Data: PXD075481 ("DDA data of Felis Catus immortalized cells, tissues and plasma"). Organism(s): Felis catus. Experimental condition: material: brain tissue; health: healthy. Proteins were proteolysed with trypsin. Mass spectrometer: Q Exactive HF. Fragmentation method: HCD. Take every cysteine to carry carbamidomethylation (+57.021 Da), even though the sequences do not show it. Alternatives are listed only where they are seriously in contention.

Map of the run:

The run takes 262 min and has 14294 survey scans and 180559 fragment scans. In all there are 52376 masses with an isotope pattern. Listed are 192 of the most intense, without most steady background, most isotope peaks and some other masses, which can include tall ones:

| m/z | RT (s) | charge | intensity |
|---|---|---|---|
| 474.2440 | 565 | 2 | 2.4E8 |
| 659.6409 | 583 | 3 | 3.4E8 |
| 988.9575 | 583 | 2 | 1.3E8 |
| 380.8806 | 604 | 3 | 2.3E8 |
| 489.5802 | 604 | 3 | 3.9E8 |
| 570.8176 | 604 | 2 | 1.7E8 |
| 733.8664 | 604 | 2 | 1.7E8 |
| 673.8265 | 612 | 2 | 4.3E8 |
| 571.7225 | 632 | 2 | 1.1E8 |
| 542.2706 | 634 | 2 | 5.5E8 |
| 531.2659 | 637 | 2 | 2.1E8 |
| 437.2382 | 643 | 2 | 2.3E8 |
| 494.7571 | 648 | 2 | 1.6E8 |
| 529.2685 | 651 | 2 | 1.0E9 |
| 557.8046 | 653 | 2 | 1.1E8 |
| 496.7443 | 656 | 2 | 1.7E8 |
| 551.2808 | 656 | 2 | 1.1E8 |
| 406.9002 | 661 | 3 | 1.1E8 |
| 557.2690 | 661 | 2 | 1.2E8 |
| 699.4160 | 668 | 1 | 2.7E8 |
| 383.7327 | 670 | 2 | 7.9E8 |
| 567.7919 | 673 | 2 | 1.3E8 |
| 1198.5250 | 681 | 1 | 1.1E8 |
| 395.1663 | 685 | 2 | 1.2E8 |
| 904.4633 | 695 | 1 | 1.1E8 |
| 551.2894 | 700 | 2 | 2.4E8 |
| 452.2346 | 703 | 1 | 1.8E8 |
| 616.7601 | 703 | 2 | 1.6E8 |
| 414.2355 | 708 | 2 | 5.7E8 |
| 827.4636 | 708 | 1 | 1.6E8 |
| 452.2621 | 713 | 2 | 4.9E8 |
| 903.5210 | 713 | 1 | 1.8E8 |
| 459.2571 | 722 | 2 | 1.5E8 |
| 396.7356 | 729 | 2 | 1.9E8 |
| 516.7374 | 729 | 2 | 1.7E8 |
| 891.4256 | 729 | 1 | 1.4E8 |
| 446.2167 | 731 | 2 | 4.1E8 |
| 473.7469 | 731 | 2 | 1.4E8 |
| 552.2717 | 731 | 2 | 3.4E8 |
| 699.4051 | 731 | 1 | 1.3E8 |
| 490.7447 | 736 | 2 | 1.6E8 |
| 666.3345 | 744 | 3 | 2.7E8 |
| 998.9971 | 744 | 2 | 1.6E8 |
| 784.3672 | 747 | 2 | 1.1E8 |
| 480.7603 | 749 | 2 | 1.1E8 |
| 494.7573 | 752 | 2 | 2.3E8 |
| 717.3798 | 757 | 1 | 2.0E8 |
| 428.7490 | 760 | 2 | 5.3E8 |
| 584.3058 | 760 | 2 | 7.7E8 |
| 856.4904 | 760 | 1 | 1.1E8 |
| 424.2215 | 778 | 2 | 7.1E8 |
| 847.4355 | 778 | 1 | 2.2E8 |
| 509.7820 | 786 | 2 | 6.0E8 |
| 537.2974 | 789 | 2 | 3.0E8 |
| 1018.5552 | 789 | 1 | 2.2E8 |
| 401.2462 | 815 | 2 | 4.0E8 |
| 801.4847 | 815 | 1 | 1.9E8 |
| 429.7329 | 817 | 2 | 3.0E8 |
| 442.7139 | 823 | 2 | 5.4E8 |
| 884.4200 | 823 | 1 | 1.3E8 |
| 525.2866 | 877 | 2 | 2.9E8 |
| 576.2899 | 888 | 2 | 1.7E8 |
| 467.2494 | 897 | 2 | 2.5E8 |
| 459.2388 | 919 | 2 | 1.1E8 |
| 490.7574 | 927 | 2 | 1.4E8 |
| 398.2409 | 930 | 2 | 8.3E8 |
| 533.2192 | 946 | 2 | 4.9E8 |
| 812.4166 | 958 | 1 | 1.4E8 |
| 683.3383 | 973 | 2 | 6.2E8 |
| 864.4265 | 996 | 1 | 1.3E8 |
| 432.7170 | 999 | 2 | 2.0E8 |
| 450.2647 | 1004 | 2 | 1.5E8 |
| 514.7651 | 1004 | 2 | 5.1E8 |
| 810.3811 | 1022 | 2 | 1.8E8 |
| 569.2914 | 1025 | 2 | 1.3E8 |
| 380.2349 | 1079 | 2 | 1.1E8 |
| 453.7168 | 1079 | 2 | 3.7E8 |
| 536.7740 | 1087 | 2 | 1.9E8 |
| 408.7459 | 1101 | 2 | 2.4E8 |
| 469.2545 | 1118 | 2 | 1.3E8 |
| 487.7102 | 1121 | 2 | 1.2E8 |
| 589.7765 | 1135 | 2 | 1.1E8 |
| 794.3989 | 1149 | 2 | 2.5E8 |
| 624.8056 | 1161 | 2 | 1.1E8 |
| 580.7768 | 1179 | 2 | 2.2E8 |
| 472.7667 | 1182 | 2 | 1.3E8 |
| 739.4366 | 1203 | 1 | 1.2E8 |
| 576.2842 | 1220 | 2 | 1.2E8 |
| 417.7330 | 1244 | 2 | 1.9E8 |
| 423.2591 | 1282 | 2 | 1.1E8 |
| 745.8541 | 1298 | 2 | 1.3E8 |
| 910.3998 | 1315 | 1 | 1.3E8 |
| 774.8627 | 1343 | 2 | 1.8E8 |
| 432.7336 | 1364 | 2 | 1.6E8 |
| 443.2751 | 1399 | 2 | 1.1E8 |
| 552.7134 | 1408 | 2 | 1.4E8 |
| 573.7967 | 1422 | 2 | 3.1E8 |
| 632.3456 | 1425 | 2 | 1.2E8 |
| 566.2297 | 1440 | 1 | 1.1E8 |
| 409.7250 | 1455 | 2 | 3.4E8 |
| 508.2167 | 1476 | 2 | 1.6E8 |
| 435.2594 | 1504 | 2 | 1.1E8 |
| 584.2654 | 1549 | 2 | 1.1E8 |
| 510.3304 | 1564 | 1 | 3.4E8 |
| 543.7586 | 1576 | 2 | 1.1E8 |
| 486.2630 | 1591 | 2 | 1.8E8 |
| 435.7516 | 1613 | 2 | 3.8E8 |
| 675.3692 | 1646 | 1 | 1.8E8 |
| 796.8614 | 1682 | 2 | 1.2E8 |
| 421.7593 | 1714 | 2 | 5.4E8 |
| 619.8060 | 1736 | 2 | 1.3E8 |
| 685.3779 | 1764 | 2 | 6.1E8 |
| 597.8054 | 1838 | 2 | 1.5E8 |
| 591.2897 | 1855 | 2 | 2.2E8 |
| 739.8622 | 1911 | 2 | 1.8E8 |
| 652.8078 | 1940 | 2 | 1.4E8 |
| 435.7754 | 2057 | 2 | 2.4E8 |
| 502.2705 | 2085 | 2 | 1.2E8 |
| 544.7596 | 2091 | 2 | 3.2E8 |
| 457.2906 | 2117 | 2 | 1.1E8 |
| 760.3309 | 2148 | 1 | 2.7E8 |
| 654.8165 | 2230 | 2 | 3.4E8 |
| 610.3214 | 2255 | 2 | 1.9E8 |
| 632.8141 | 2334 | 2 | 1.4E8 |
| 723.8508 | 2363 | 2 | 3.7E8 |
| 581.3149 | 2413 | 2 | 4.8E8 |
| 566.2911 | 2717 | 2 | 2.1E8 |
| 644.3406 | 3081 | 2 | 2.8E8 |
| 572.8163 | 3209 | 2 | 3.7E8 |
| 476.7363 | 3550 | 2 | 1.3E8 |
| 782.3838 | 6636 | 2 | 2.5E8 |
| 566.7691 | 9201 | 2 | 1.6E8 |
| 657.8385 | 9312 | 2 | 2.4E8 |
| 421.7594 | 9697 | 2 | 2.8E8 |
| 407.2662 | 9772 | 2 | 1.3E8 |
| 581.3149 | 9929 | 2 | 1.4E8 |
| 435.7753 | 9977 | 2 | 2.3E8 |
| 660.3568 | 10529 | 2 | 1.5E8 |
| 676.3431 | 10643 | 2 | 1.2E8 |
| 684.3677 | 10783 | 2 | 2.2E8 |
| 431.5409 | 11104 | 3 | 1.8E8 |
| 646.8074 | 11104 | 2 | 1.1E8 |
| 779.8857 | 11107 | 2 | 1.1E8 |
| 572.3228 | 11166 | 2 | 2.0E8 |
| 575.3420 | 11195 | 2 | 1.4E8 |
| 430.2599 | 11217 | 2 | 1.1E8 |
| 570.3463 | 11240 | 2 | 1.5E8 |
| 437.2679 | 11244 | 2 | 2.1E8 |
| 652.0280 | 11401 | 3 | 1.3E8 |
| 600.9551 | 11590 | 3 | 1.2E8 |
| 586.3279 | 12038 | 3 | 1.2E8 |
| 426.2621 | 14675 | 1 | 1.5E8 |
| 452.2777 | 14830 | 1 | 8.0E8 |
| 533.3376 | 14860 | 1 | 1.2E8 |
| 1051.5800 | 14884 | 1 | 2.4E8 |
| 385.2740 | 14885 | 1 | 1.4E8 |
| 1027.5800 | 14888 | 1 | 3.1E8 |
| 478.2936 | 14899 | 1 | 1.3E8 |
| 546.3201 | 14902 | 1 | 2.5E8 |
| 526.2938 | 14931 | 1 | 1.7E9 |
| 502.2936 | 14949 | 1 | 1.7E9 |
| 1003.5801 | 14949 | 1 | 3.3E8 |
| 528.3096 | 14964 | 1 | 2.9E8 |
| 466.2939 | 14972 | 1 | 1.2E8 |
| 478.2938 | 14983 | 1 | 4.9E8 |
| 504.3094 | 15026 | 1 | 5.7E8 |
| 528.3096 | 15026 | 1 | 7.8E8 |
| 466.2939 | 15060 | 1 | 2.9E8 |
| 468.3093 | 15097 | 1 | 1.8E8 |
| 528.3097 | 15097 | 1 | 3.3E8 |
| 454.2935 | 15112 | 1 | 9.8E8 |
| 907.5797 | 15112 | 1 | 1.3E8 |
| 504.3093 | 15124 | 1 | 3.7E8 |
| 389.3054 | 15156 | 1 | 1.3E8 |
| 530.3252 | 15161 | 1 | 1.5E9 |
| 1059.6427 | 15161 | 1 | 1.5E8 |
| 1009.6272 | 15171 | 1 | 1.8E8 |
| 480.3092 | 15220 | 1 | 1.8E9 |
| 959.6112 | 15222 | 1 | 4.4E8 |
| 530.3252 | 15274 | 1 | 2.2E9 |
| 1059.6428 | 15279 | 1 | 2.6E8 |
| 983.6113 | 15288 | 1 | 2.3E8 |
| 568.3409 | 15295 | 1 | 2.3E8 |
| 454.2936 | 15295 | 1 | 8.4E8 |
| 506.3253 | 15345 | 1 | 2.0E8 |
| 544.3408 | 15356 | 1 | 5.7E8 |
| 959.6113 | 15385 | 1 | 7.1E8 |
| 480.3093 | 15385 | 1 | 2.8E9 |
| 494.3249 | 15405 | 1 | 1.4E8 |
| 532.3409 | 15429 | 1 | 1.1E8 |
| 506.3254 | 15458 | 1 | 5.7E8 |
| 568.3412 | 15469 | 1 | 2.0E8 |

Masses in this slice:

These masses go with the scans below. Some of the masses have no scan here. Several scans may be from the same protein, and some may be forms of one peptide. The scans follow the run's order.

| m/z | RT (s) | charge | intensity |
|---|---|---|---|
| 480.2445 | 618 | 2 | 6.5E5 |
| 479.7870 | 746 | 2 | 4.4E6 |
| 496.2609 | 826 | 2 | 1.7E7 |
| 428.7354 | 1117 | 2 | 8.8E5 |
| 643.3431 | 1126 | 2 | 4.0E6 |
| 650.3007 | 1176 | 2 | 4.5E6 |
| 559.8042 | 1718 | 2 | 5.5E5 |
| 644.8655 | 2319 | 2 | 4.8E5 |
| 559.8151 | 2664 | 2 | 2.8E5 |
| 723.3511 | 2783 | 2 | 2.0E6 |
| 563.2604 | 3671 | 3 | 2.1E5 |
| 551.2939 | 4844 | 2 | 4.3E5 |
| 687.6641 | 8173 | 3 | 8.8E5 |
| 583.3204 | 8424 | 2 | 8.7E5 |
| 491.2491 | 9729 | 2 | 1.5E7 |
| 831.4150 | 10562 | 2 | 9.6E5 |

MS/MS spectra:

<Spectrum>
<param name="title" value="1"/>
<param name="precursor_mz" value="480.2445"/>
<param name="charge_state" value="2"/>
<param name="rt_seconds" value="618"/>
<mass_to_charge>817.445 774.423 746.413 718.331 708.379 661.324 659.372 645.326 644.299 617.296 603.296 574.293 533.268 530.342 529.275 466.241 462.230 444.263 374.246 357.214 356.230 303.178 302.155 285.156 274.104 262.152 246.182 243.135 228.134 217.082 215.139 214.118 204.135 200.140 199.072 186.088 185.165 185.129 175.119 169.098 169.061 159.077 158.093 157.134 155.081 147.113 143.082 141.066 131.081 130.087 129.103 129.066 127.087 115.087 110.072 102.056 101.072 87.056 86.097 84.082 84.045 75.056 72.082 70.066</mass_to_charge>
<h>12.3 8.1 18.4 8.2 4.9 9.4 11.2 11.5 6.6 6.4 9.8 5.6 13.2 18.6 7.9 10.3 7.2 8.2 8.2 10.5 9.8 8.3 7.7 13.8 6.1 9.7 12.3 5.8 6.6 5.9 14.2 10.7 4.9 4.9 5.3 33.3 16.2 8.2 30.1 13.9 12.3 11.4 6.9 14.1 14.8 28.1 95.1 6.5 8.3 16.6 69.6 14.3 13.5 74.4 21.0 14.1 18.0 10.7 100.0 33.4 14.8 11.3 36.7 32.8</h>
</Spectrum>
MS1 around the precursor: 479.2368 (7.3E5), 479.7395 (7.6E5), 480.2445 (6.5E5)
Best candidate: GQLQAAESR
Conf.: confident, 99%
Source protein: TSC complex subunit 1 (TSC1, A0ABI7ZW75)
Peak annotations:
84.045	E-18 immonium
86.097	L/I immonium
101.072	Q immonium
102.056	E immonium
158.093	a2
169.061	b2-17
175.119	y1
186.088	b2
262.152	y2
462.230	y4
533.268	y5
644.299	y6-17
661.324	y6

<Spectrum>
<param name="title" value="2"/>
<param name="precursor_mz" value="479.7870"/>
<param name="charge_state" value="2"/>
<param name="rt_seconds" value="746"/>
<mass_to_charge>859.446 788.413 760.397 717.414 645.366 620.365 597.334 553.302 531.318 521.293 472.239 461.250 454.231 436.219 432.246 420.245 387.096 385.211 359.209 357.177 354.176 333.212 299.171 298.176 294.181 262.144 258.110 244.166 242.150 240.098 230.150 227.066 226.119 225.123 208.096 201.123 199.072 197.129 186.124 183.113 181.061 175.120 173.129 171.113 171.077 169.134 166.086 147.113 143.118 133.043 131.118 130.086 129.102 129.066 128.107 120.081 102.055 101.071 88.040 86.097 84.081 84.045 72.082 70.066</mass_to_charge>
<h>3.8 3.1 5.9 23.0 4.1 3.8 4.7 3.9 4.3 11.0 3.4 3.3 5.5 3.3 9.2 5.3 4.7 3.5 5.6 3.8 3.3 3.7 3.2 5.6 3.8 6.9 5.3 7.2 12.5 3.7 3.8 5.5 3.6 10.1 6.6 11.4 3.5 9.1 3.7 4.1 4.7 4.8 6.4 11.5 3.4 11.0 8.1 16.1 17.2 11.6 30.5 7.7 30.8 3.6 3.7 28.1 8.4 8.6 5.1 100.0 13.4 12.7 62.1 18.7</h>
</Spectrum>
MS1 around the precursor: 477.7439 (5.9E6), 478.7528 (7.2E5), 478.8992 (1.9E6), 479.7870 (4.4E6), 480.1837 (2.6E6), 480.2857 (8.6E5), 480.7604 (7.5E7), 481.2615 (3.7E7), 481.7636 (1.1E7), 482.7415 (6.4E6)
Best candidate: IQPVTSSVK
Conf.: confident, 99%
Source protein: NADPH--cytochrome P450 reductase (POR, A0ABI7WFQ3)
Peak annotations:
70.066	P immonium
72.082	V immonium
84.045	Q-17 immonium
84.081	K-17 immonium
86.097	L/I immonium
101.071	Q immonium
129.102	y1-18
130.086	y1-17
147.113	y1
169.134	internal PV-28
173.129	internal VT-28
183.113	internal VT-18
197.129	internal PV
201.123	internal VT
225.123	b2-17
226.119	internal QP
242.150	b2
298.176	internal PVT
333.212	y3
359.209	y7^2+
385.211	internal PVTS
420.245	y4
472.239	internal PVTSS
521.293	y5
620.365	y6
717.414	y7

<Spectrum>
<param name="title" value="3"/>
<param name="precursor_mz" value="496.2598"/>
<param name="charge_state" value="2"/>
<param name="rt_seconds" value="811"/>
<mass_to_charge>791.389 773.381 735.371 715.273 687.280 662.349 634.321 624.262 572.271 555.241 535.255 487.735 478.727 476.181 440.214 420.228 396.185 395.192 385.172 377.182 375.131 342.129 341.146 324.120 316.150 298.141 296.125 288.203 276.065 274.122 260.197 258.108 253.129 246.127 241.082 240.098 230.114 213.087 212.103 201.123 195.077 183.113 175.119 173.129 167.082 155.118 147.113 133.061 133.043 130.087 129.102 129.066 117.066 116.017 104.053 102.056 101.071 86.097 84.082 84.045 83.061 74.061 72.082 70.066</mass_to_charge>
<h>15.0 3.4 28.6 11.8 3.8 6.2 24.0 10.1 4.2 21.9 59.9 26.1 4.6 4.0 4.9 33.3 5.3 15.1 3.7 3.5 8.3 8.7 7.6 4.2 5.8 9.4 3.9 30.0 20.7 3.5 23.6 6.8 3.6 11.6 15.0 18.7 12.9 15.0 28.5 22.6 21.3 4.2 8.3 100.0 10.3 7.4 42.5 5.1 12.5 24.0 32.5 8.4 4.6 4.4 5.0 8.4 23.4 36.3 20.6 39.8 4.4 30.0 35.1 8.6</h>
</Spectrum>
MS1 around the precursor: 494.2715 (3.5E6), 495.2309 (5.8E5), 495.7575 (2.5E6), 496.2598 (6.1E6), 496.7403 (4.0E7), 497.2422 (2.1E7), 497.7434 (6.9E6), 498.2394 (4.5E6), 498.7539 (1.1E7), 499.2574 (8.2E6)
Best candidate: TVESATDIR
Conf.: leaning, 75%
Source protein: Lysosome-associated membrane glycoprotein 1 (LAMP1, A0ABI8A9Y9), if the peptide is right
Peak annotations:
72.082	V immonium
74.061	a1
84.045	E-18 immonium
86.097	L/I immonium
102.056	E immonium
173.129	a2
175.119	y1
183.113	b2-18
201.123	b2
288.203	y2
298.141	internal VES-18
316.150	internal VES
662.349	y6
773.381	y7-18
791.389	y7
Apparently also in the isolation window: QETVDCLK [z=2] - y1 147.113, b2 258.108, y2 260.197, y3 420.228, y4 535.255, y5 634.321, y6 735.371

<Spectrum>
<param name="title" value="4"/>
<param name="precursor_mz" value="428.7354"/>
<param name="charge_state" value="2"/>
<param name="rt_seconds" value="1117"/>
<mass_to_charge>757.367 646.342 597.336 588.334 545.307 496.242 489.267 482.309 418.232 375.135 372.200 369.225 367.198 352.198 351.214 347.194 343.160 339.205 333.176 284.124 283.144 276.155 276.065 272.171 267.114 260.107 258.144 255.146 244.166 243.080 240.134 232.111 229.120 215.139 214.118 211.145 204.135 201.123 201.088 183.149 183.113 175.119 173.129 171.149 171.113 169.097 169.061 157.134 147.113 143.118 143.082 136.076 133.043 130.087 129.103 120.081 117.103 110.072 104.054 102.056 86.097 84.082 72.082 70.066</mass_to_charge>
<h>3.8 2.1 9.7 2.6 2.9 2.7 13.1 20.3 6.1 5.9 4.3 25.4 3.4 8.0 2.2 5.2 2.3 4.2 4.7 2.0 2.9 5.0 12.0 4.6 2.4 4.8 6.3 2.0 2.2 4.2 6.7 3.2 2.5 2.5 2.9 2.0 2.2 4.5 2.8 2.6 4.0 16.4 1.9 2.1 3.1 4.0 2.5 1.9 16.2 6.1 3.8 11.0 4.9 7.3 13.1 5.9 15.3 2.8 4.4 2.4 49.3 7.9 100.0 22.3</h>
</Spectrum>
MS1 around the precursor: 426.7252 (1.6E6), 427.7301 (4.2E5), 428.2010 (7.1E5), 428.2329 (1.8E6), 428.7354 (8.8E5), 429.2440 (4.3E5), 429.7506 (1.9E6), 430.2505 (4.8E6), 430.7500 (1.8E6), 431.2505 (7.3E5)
Best candidate: LPAEIEGK
Conf.: fairly confident, 90%
Source protein: tRNA(His) guanylyltransferase (THG1L, A0ABI7WTE6)
Peak annotations:
70.066	P immonium
84.082	K-17 immonium
86.097	L/I immonium
102.056	E immonium
129.103	y1-18
130.087	y1-17
147.113	y1
183.149	a2
204.135	y2
211.145	b2
333.176	y3
372.200	y7^2+
646.342	y6

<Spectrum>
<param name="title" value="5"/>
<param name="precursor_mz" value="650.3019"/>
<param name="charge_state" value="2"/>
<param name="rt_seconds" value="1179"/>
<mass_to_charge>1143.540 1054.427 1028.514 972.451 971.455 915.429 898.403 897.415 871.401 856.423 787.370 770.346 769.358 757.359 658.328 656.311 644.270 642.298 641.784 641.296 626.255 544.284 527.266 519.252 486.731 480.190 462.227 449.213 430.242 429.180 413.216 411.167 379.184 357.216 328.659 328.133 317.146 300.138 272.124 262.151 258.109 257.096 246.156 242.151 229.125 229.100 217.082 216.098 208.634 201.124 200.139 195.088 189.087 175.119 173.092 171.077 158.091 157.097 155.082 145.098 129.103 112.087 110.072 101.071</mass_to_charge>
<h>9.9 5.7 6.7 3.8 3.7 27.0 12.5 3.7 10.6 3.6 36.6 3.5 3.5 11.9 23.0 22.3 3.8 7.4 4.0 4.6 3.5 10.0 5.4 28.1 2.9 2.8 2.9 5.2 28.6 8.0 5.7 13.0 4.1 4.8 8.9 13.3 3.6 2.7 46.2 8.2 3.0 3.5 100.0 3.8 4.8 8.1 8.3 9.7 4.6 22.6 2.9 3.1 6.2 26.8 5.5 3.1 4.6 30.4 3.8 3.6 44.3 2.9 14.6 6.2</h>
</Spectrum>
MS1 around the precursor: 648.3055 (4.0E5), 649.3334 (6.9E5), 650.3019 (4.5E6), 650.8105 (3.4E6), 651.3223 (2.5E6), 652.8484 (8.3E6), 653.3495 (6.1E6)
Best candidate: unknown

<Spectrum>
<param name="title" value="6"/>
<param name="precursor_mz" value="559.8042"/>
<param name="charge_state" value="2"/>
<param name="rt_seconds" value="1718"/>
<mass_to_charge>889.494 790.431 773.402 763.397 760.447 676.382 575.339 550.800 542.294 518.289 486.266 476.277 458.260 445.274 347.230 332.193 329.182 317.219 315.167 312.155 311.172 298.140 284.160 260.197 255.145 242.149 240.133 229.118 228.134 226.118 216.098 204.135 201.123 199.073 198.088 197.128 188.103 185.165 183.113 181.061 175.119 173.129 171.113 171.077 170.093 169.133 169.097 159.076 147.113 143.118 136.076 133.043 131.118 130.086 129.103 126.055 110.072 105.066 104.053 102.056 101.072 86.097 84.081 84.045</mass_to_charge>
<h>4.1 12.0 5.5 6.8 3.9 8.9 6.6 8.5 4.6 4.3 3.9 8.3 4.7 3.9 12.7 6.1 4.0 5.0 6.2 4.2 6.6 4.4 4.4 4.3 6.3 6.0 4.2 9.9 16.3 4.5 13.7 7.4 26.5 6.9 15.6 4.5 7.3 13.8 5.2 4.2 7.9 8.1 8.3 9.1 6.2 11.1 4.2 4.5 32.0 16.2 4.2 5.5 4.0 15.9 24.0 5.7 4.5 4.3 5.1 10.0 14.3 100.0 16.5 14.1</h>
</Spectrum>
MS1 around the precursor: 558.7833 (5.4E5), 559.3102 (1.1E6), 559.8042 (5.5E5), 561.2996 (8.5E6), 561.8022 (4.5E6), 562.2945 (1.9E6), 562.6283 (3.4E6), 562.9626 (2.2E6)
Best candidate: QSINTVESLK
Conf.: confident, 99%
Source protein: Exocyst complex component 3 (EXOC3, A0ABI7VQD9)
Peak annotations:
84.045	E-18 immonium
84.081	K-17 immonium
86.097	L/I immonium
101.072	a1
102.056	E immonium
129.103	y1-18
130.086	y1-17
147.113	y1
173.129	internal SI-28
183.113	internal SI-18
188.103	a2
198.088	b2-18
199.073	b2-17
201.123	internal SI
216.098	b2
228.134	internal IN
229.118	internal VE
260.197	y2
311.172	b3-18
312.155	b3-17
315.167	internal SIN
329.182	b3
347.230	y3
458.260	y4-18
476.277	y4
550.800	prec-18^2+
575.339	y5
676.382	y6
773.402	y7-17
790.431	y7

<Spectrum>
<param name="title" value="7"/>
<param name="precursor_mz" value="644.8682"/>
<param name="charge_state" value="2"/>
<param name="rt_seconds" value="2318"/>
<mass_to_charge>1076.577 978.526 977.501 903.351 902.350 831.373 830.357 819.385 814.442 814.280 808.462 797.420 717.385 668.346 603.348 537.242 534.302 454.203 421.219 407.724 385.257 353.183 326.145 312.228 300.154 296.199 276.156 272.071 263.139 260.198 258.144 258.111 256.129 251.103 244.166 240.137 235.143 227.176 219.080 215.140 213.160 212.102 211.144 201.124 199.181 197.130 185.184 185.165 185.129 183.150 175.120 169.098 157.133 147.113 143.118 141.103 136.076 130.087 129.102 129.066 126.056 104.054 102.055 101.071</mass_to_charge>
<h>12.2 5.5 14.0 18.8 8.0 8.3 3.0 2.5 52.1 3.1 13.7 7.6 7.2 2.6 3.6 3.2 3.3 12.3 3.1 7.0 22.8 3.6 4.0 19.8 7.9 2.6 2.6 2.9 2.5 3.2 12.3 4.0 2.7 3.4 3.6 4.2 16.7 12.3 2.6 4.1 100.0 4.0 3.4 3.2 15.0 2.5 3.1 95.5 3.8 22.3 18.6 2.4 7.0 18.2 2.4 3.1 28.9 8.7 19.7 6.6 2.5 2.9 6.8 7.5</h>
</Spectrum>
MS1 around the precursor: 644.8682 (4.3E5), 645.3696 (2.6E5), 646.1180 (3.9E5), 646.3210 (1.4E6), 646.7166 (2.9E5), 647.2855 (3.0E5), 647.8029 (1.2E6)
Best candidate: VIVYPNNQTLK
Conf.: confident, 99%
Source protein: tRNA(His) guanylyltransferase (THG1L, A0ABI7WTE6)
Peak annotations:
101.071	Q immonium
129.102	y1-18
130.087	y1-17
136.076	Y immonium
147.113	y1
185.165	a2
197.130	internal TL-18
212.102	internal PN
213.160	b2
215.140	internal TL
235.143	internal VY-28
260.198	y2
263.139	internal VY
312.228	b3
326.145	internal PNN
407.724	y7^2+
454.203	internal PNNQ
603.348	y5
717.385	y6
797.420	y7-17
814.442	y7
977.501	y8
1076.577	y9

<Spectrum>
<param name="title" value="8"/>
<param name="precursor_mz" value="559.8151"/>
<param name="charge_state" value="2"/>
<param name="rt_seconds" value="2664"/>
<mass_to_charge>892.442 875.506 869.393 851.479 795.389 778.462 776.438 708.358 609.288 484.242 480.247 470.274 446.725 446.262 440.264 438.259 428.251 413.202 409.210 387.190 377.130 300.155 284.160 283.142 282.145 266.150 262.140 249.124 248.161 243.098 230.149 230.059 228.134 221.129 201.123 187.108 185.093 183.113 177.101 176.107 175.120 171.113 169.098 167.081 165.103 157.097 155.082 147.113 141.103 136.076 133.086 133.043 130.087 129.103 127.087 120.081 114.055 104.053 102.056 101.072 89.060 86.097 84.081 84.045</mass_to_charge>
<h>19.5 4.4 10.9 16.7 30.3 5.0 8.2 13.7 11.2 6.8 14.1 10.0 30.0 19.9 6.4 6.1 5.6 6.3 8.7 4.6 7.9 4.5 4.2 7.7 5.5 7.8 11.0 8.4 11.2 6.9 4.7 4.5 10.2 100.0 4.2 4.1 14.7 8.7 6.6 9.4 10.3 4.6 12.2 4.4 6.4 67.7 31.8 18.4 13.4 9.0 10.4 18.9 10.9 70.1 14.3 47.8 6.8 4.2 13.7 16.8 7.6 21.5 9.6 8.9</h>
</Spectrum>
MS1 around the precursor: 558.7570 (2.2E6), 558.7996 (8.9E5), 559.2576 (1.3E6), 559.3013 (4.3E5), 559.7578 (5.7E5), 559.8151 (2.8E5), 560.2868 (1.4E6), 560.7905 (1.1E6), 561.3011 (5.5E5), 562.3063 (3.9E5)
Best candidate: GPLPANVPTPR
Conf.: fairly confident, 90%
Source protein: RRM domain-containing protein (CSTF2, A0ABI7W4Z5)
Peak annotations:
86.097	L/I immonium
127.087	a2
155.082	b2
175.120	y1
470.274	y4
851.479	y8
Apparently also in the isolation window: GVAPSVEAFDK [z=2] - y1 147.113, b2 157.097, b3 228.134, y2 262.140, y3 409.210, y4 480.247, y5 609.288, y6 708.358, y7 795.389, y8 892.442

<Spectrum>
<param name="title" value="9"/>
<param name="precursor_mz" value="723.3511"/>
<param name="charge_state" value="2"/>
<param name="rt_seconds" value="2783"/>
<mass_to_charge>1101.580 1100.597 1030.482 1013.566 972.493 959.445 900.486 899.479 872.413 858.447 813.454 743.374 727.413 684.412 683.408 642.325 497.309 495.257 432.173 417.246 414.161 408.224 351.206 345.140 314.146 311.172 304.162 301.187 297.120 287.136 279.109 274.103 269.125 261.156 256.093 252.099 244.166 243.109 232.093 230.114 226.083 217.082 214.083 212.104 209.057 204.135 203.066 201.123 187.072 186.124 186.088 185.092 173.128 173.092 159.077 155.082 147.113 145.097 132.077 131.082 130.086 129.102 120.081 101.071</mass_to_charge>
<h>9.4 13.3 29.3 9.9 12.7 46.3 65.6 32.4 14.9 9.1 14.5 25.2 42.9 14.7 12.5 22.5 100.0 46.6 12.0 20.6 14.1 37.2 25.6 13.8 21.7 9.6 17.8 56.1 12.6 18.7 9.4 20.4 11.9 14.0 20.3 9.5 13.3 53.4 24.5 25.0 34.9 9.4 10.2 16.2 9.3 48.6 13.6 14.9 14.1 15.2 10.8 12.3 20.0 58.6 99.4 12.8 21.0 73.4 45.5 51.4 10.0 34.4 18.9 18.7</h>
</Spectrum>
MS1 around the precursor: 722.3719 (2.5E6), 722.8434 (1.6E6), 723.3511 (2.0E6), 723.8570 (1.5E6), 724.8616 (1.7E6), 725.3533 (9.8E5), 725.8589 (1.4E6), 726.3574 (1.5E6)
Best candidate: SGSLENMPNVGVNK
Conf.: fairly confident, 90%
Source protein: Biliverdin reductase catalytic domain-containing protein (A0ABI7VQR8)
Peak annotations:
129.102	y1-18
130.086	y1-17
147.113	y1
214.083	b3-18
232.093	b3
261.156	y2
417.246	y4
642.325	y12-18^2+
727.413	y7
858.447	y8
972.493	y9
Apparently also in the isolation window: TANQASETFSGFGK [z=2] - b2 173.092, y2 204.135, b3 287.136, y3 351.206, y4 408.224, y5 495.257, y7 743.374, y8 872.413, y9 959.445, y10 1030.482

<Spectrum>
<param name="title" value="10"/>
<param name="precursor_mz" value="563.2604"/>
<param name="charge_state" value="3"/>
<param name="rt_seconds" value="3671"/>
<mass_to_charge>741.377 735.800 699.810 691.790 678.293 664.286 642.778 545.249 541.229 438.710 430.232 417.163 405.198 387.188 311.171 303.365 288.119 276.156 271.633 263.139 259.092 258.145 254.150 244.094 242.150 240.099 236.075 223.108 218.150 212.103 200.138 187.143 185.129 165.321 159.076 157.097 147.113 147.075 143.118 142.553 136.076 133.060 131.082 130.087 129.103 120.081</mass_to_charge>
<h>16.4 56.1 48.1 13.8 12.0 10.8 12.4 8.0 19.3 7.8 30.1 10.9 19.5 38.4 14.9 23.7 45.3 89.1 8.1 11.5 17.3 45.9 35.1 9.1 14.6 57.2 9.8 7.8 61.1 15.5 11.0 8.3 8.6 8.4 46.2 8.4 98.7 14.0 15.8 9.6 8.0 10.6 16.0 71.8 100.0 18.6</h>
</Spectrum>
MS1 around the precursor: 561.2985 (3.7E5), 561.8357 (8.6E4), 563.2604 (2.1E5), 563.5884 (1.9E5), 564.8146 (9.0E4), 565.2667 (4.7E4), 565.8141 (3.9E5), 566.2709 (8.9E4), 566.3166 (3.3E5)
Best candidate: no peptide assigned

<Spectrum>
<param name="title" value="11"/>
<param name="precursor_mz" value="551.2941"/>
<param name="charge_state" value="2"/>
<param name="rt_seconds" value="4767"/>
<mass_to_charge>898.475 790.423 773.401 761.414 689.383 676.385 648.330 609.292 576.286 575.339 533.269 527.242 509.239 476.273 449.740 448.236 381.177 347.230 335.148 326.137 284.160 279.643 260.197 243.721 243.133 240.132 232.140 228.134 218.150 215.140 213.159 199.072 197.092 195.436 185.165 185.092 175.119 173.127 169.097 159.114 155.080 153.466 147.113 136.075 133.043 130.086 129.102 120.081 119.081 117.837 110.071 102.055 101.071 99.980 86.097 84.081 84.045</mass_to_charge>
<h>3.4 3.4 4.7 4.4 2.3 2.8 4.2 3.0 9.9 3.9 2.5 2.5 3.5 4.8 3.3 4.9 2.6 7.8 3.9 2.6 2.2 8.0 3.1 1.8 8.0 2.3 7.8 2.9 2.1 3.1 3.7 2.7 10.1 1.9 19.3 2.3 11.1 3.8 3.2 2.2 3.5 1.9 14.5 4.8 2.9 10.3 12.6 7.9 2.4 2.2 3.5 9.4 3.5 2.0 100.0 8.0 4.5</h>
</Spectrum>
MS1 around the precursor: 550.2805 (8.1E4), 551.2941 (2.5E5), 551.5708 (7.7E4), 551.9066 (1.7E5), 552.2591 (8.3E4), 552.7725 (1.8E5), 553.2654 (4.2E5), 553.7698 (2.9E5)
Against scan 6, the neutral mass is about 17.02 Da lighter. The peaks in common include that scan's y1, y2, y3, y4, y5, y6 and y7. Shifted by that mass: scan 6's b2 to 199.072.
Best candidate: [-17.0265]-QSINTVESLK
Conf.: confident, 99%
Source protein: Exocyst complex component 3 (EXOC3, A0ABI7VQD9)
Peak annotations:
84.045	a1
84.081	K-17 immonium
86.097	L/I immonium
101.071	Q immonium
102.055	E immonium
129.102	y1-18
130.086	y1-17
147.113	y1
199.072	b2
228.134	internal IN
260.197	y2
284.160	a3
347.230	y3
476.273	y4
509.239	b5-18
527.242	b5
575.339	y5
609.292	b6-17
676.385	y6
773.401	y7-17
790.423	y7

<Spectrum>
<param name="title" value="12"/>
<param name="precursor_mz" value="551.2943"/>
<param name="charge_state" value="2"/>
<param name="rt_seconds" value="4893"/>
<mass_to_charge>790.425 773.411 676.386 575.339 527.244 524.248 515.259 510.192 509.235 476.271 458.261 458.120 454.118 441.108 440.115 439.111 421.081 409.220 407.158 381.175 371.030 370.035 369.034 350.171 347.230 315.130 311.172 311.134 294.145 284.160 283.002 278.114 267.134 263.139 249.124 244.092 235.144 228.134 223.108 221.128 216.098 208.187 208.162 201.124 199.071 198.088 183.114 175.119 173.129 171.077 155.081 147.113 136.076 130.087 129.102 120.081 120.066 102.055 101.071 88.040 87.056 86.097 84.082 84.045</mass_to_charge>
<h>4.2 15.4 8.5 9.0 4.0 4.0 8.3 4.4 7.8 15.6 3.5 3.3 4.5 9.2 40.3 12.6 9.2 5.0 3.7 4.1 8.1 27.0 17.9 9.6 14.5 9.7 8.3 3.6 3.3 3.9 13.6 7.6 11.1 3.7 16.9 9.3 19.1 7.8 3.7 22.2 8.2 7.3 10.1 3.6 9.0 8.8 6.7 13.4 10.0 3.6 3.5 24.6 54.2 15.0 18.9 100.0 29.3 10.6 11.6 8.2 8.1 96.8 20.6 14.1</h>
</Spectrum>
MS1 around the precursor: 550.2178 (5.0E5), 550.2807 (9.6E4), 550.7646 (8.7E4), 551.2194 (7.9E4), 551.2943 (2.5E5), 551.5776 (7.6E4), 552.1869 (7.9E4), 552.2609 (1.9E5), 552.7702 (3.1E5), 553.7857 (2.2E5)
Same precursor as scan 11, but 2 min later. Recurring here: scan 11's b2, b5, y1, y3, y4, y5, y6 and y7.
Best candidate: [-17.0265]-QSINTVESLK
Conf.: confident, 99%
Source protein: Exocyst complex component 3 (EXOC3, A0ABI7VQD9)
Peak annotations:
84.045	a1
84.082	K-17 immonium
86.097	L/I immonium
87.056	N immonium
101.071	Q immonium
102.055	E immonium
129.102	y1-18
130.087	y1-17
147.113	y1
171.077	a2
199.071	b2
284.160	a3
294.145	b3-18
347.230	y3
458.261	y4-18
476.271	y4
509.235	b5-18
527.244	b5
575.339	y5
676.386	y6
773.411	y7-17
790.425	y7

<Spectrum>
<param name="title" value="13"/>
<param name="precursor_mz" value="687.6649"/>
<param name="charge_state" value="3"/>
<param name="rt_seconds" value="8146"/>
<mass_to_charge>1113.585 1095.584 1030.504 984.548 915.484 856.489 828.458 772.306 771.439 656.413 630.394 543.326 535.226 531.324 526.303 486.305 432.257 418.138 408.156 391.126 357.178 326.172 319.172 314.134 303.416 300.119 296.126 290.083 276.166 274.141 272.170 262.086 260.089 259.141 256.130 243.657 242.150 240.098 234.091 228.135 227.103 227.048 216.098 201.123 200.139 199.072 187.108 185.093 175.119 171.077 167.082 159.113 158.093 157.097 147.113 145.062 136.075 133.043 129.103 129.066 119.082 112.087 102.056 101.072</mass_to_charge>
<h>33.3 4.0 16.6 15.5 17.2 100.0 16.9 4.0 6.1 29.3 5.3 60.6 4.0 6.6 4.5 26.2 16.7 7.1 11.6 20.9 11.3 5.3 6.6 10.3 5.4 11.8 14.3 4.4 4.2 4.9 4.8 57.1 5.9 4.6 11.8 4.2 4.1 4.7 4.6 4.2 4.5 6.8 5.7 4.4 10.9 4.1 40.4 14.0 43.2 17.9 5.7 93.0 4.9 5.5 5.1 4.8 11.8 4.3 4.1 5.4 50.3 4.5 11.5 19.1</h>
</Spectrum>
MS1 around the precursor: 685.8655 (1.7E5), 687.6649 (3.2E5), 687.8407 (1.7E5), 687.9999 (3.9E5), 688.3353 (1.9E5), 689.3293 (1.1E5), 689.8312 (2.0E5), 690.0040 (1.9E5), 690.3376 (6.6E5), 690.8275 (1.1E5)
Best candidate: SVSTPSEAGSQDSGDLGPLTR
Conf.: confident, 99%
Source protein: Dynein cytoplasmic 1 intermediate chain 1 (DYNC1I1, A0ABI7WAV8)
Peak annotations:
101.072	Q immonium
102.056	E immonium
112.087	R-17 immonium
129.066	internal AG
145.062	internal GS
157.097	internal PS-28
158.093	y1-17
159.113	a2
167.082	internal PS-18
175.119	y1
185.093	internal PS
187.108	b2
216.098	internal SQ
243.657	y4^2+
256.130	b3-18
259.141	y2-17
260.089	internal DSG
272.170	y5^2+
274.141	b3
276.166	y2
296.126	internal PSE-18
314.134	internal PSE
357.178	b4-18
486.305	y4
526.303	y5-17
543.326	y5
656.413	y6
771.439	y7
828.458	y8
915.484	y9
1030.504	y10
Apparently also in the isolation window: TCEQPEVVLGSR [z=2] - b2 262.086, y3 319.172, b3 391.126, y4 432.257, y5 531.324, y6 630.394, y8 856.489, y9 984.548

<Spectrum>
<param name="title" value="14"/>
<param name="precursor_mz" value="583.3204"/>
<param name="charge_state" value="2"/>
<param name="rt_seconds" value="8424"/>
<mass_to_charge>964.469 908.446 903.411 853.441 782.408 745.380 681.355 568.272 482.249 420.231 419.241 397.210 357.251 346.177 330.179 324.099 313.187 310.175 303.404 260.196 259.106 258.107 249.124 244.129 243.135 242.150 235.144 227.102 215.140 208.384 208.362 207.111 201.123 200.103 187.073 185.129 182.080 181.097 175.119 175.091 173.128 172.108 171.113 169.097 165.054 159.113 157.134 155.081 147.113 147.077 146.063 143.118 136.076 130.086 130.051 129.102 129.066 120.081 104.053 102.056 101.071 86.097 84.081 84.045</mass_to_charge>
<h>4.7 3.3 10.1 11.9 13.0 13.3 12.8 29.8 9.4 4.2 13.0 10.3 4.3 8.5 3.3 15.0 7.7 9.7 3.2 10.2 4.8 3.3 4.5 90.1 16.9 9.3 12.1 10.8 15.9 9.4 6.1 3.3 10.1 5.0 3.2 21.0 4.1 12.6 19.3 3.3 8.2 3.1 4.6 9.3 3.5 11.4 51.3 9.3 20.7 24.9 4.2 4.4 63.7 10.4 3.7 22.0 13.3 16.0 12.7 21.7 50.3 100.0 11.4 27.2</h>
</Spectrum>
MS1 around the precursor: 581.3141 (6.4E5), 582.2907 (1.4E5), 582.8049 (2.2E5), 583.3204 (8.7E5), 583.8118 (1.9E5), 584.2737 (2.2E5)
Best candidate: ALQATIGNSYK
Conf.: confident, 99%
Source protein: Lysosome-associated membrane glycoprotein 1 (LAMP1, A0ABI8A9Y9)
Peak annotations:
84.045	Q-17 immonium
84.081	K-17 immonium
86.097	L/I immonium
101.071	Q immonium
129.102	y1-18
130.086	y1-17
136.076	Y immonium
147.113	y1
157.134	a2
185.129	b2
259.106	internal GNS
310.175	y2
313.187	b3
397.210	y3
482.249	y9-18^2+
568.272	y5
681.355	y6
782.408	y7
853.441	y8
964.469	y9-17

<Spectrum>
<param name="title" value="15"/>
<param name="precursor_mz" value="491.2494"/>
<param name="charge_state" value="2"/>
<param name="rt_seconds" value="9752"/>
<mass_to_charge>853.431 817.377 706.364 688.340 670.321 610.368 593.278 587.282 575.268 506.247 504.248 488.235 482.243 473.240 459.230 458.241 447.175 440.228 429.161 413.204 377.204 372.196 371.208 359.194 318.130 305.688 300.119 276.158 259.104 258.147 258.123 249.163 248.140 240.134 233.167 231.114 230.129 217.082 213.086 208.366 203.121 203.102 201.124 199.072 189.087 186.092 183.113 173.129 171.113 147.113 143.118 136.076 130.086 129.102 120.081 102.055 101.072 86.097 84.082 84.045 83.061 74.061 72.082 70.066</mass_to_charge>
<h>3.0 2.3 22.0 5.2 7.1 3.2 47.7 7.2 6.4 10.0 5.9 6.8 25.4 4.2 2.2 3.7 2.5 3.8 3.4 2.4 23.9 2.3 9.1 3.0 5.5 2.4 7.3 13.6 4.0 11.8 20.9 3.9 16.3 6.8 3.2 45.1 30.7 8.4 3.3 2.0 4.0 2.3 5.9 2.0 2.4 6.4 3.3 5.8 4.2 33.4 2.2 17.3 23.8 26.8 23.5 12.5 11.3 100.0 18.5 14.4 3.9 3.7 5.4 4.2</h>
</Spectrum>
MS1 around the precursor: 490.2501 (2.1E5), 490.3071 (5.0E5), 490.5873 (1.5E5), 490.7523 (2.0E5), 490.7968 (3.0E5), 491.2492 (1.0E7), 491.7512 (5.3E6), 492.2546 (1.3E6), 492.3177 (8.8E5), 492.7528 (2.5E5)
Best candidate: QFLSETEK
Conf.: confident, 99%
Source protein: Ubiquitin carboxyl-terminal hydrolase (UCHL1, A0ABI7ZPN9)
Peak annotations:
74.061	T immonium
84.045	E-18 immonium
84.082	K-17 immonium
86.097	L/I immonium
101.072	a1
102.055	E immonium
120.081	F immonium
129.102	y1-18
130.086	y1-17
147.113	y1
173.129	internal LS-28
183.113	internal LS-18
189.087	internal SE-28
199.072	internal SE-18
201.124	internal LS
217.082	internal SE
248.140	a2
258.123	b2-18
258.147	y2-18
276.158	y2
300.119	internal SET-18
318.130	internal SET
359.194	y3-18
371.208	b3-18
372.196	b3-17
377.204	y3
447.175	internal SETE
458.241	b4-18
482.243	prec-18^2+
488.235	y4-18
506.247	y4
575.268	y5-18
587.282	b5-18
593.278	y5
706.364	y6
817.377	b7-18
853.431	y7

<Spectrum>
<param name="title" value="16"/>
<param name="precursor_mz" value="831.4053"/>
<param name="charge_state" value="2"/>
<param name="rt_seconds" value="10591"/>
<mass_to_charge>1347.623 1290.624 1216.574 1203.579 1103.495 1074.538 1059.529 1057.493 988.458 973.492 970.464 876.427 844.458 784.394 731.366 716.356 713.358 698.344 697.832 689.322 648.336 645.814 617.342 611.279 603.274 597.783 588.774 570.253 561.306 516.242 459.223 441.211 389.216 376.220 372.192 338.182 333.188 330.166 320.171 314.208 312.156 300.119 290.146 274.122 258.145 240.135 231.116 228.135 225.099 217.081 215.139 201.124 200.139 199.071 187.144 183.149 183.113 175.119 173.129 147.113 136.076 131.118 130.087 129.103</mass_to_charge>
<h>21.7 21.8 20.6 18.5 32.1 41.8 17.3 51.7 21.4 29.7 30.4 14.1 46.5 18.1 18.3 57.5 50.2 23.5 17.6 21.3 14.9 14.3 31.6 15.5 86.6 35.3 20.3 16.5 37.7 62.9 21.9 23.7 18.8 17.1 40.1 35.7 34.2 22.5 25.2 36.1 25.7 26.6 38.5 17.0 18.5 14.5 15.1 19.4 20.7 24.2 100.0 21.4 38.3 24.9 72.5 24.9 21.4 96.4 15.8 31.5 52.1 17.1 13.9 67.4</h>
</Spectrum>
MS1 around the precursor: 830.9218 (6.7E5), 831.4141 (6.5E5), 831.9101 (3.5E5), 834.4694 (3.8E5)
Best candidate: [-17.0265]-QFLSETEKLSPEDR
Conf.: confident, 99%
Source protein: Ubiquitin carboxyl-terminal hydrolase (UCHL1, A0ABI7ZPN9)
Peak annotations:
175.119	y1
231.116	a2
290.146	y2
312.156	internal LSE-18
330.166	internal LSE
372.192	b3
441.211	b4-18
459.223	b4
516.242	y4
570.253	b5-18
603.274	y5
645.814	y11^2+
689.322	b6
698.344	y6-18
716.356	y6
844.458	y7
973.492	y8
1059.529	b9
1074.538	y9
1203.579	y10
1290.624	y11
Apparently also in the isolation window: TLVMLDEQGEQLER [z=2] - b2 215.139, b3 314.208, y6 731.366, y9 1103.495, y10 1216.574, y11 1347.623

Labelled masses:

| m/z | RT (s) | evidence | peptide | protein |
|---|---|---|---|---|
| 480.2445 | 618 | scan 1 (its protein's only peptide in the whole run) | GQLQAAESR | TSC1 (rests on one peptide) |
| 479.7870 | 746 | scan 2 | IQPVTSSVK | POR |
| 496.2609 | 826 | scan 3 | TVESATDIR (uncertain) | LAMP1, if the peptide is right |
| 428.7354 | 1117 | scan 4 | LPAEIEGK | THG1L |
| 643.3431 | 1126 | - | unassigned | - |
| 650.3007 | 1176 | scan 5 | unassigned | - |
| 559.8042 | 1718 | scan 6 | QSINTVESLK | EXOC3 |
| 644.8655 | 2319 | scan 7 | VIVYPNNQTLK | THG1L |
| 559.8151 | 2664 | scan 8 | GPLPANVPTPR | CSTF2 |
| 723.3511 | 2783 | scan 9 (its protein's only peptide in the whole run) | SGSLENMPNVGVNK | Biliverdin reductase catalytic domain-containing protein (A0ABI7VQR8) (rests on one peptide) |
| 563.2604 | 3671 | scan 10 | unassigned | - |
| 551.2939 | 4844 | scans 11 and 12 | [-17.0265]-QSINTVESLK | EXOC3 |
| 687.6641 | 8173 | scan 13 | SVSTPSEAGSQDSGDLGPLTR | DYNC1I1 |
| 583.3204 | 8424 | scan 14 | ALQATIGNSYK | LAMP1 |
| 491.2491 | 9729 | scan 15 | QFLSETEK | UCHL1 |
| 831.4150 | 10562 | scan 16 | [-17.0265]-QFLSETEKLSPEDR | UCHL1 |

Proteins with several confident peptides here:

- Scans 4 and 7: 2 peptides of tRNA(His) guanylyltransferase (THG1L, A0ABI7WTE6). These scans cover residues 190-200 and 286-293 of its 328 residues.
- Scans 15 and 16: 2 peptides of Ubiquitin carboxyl-terminal hydrolase (UCHL1, A0ABI7ZPN9). These scans cover residues 240-253 of its 347 residues.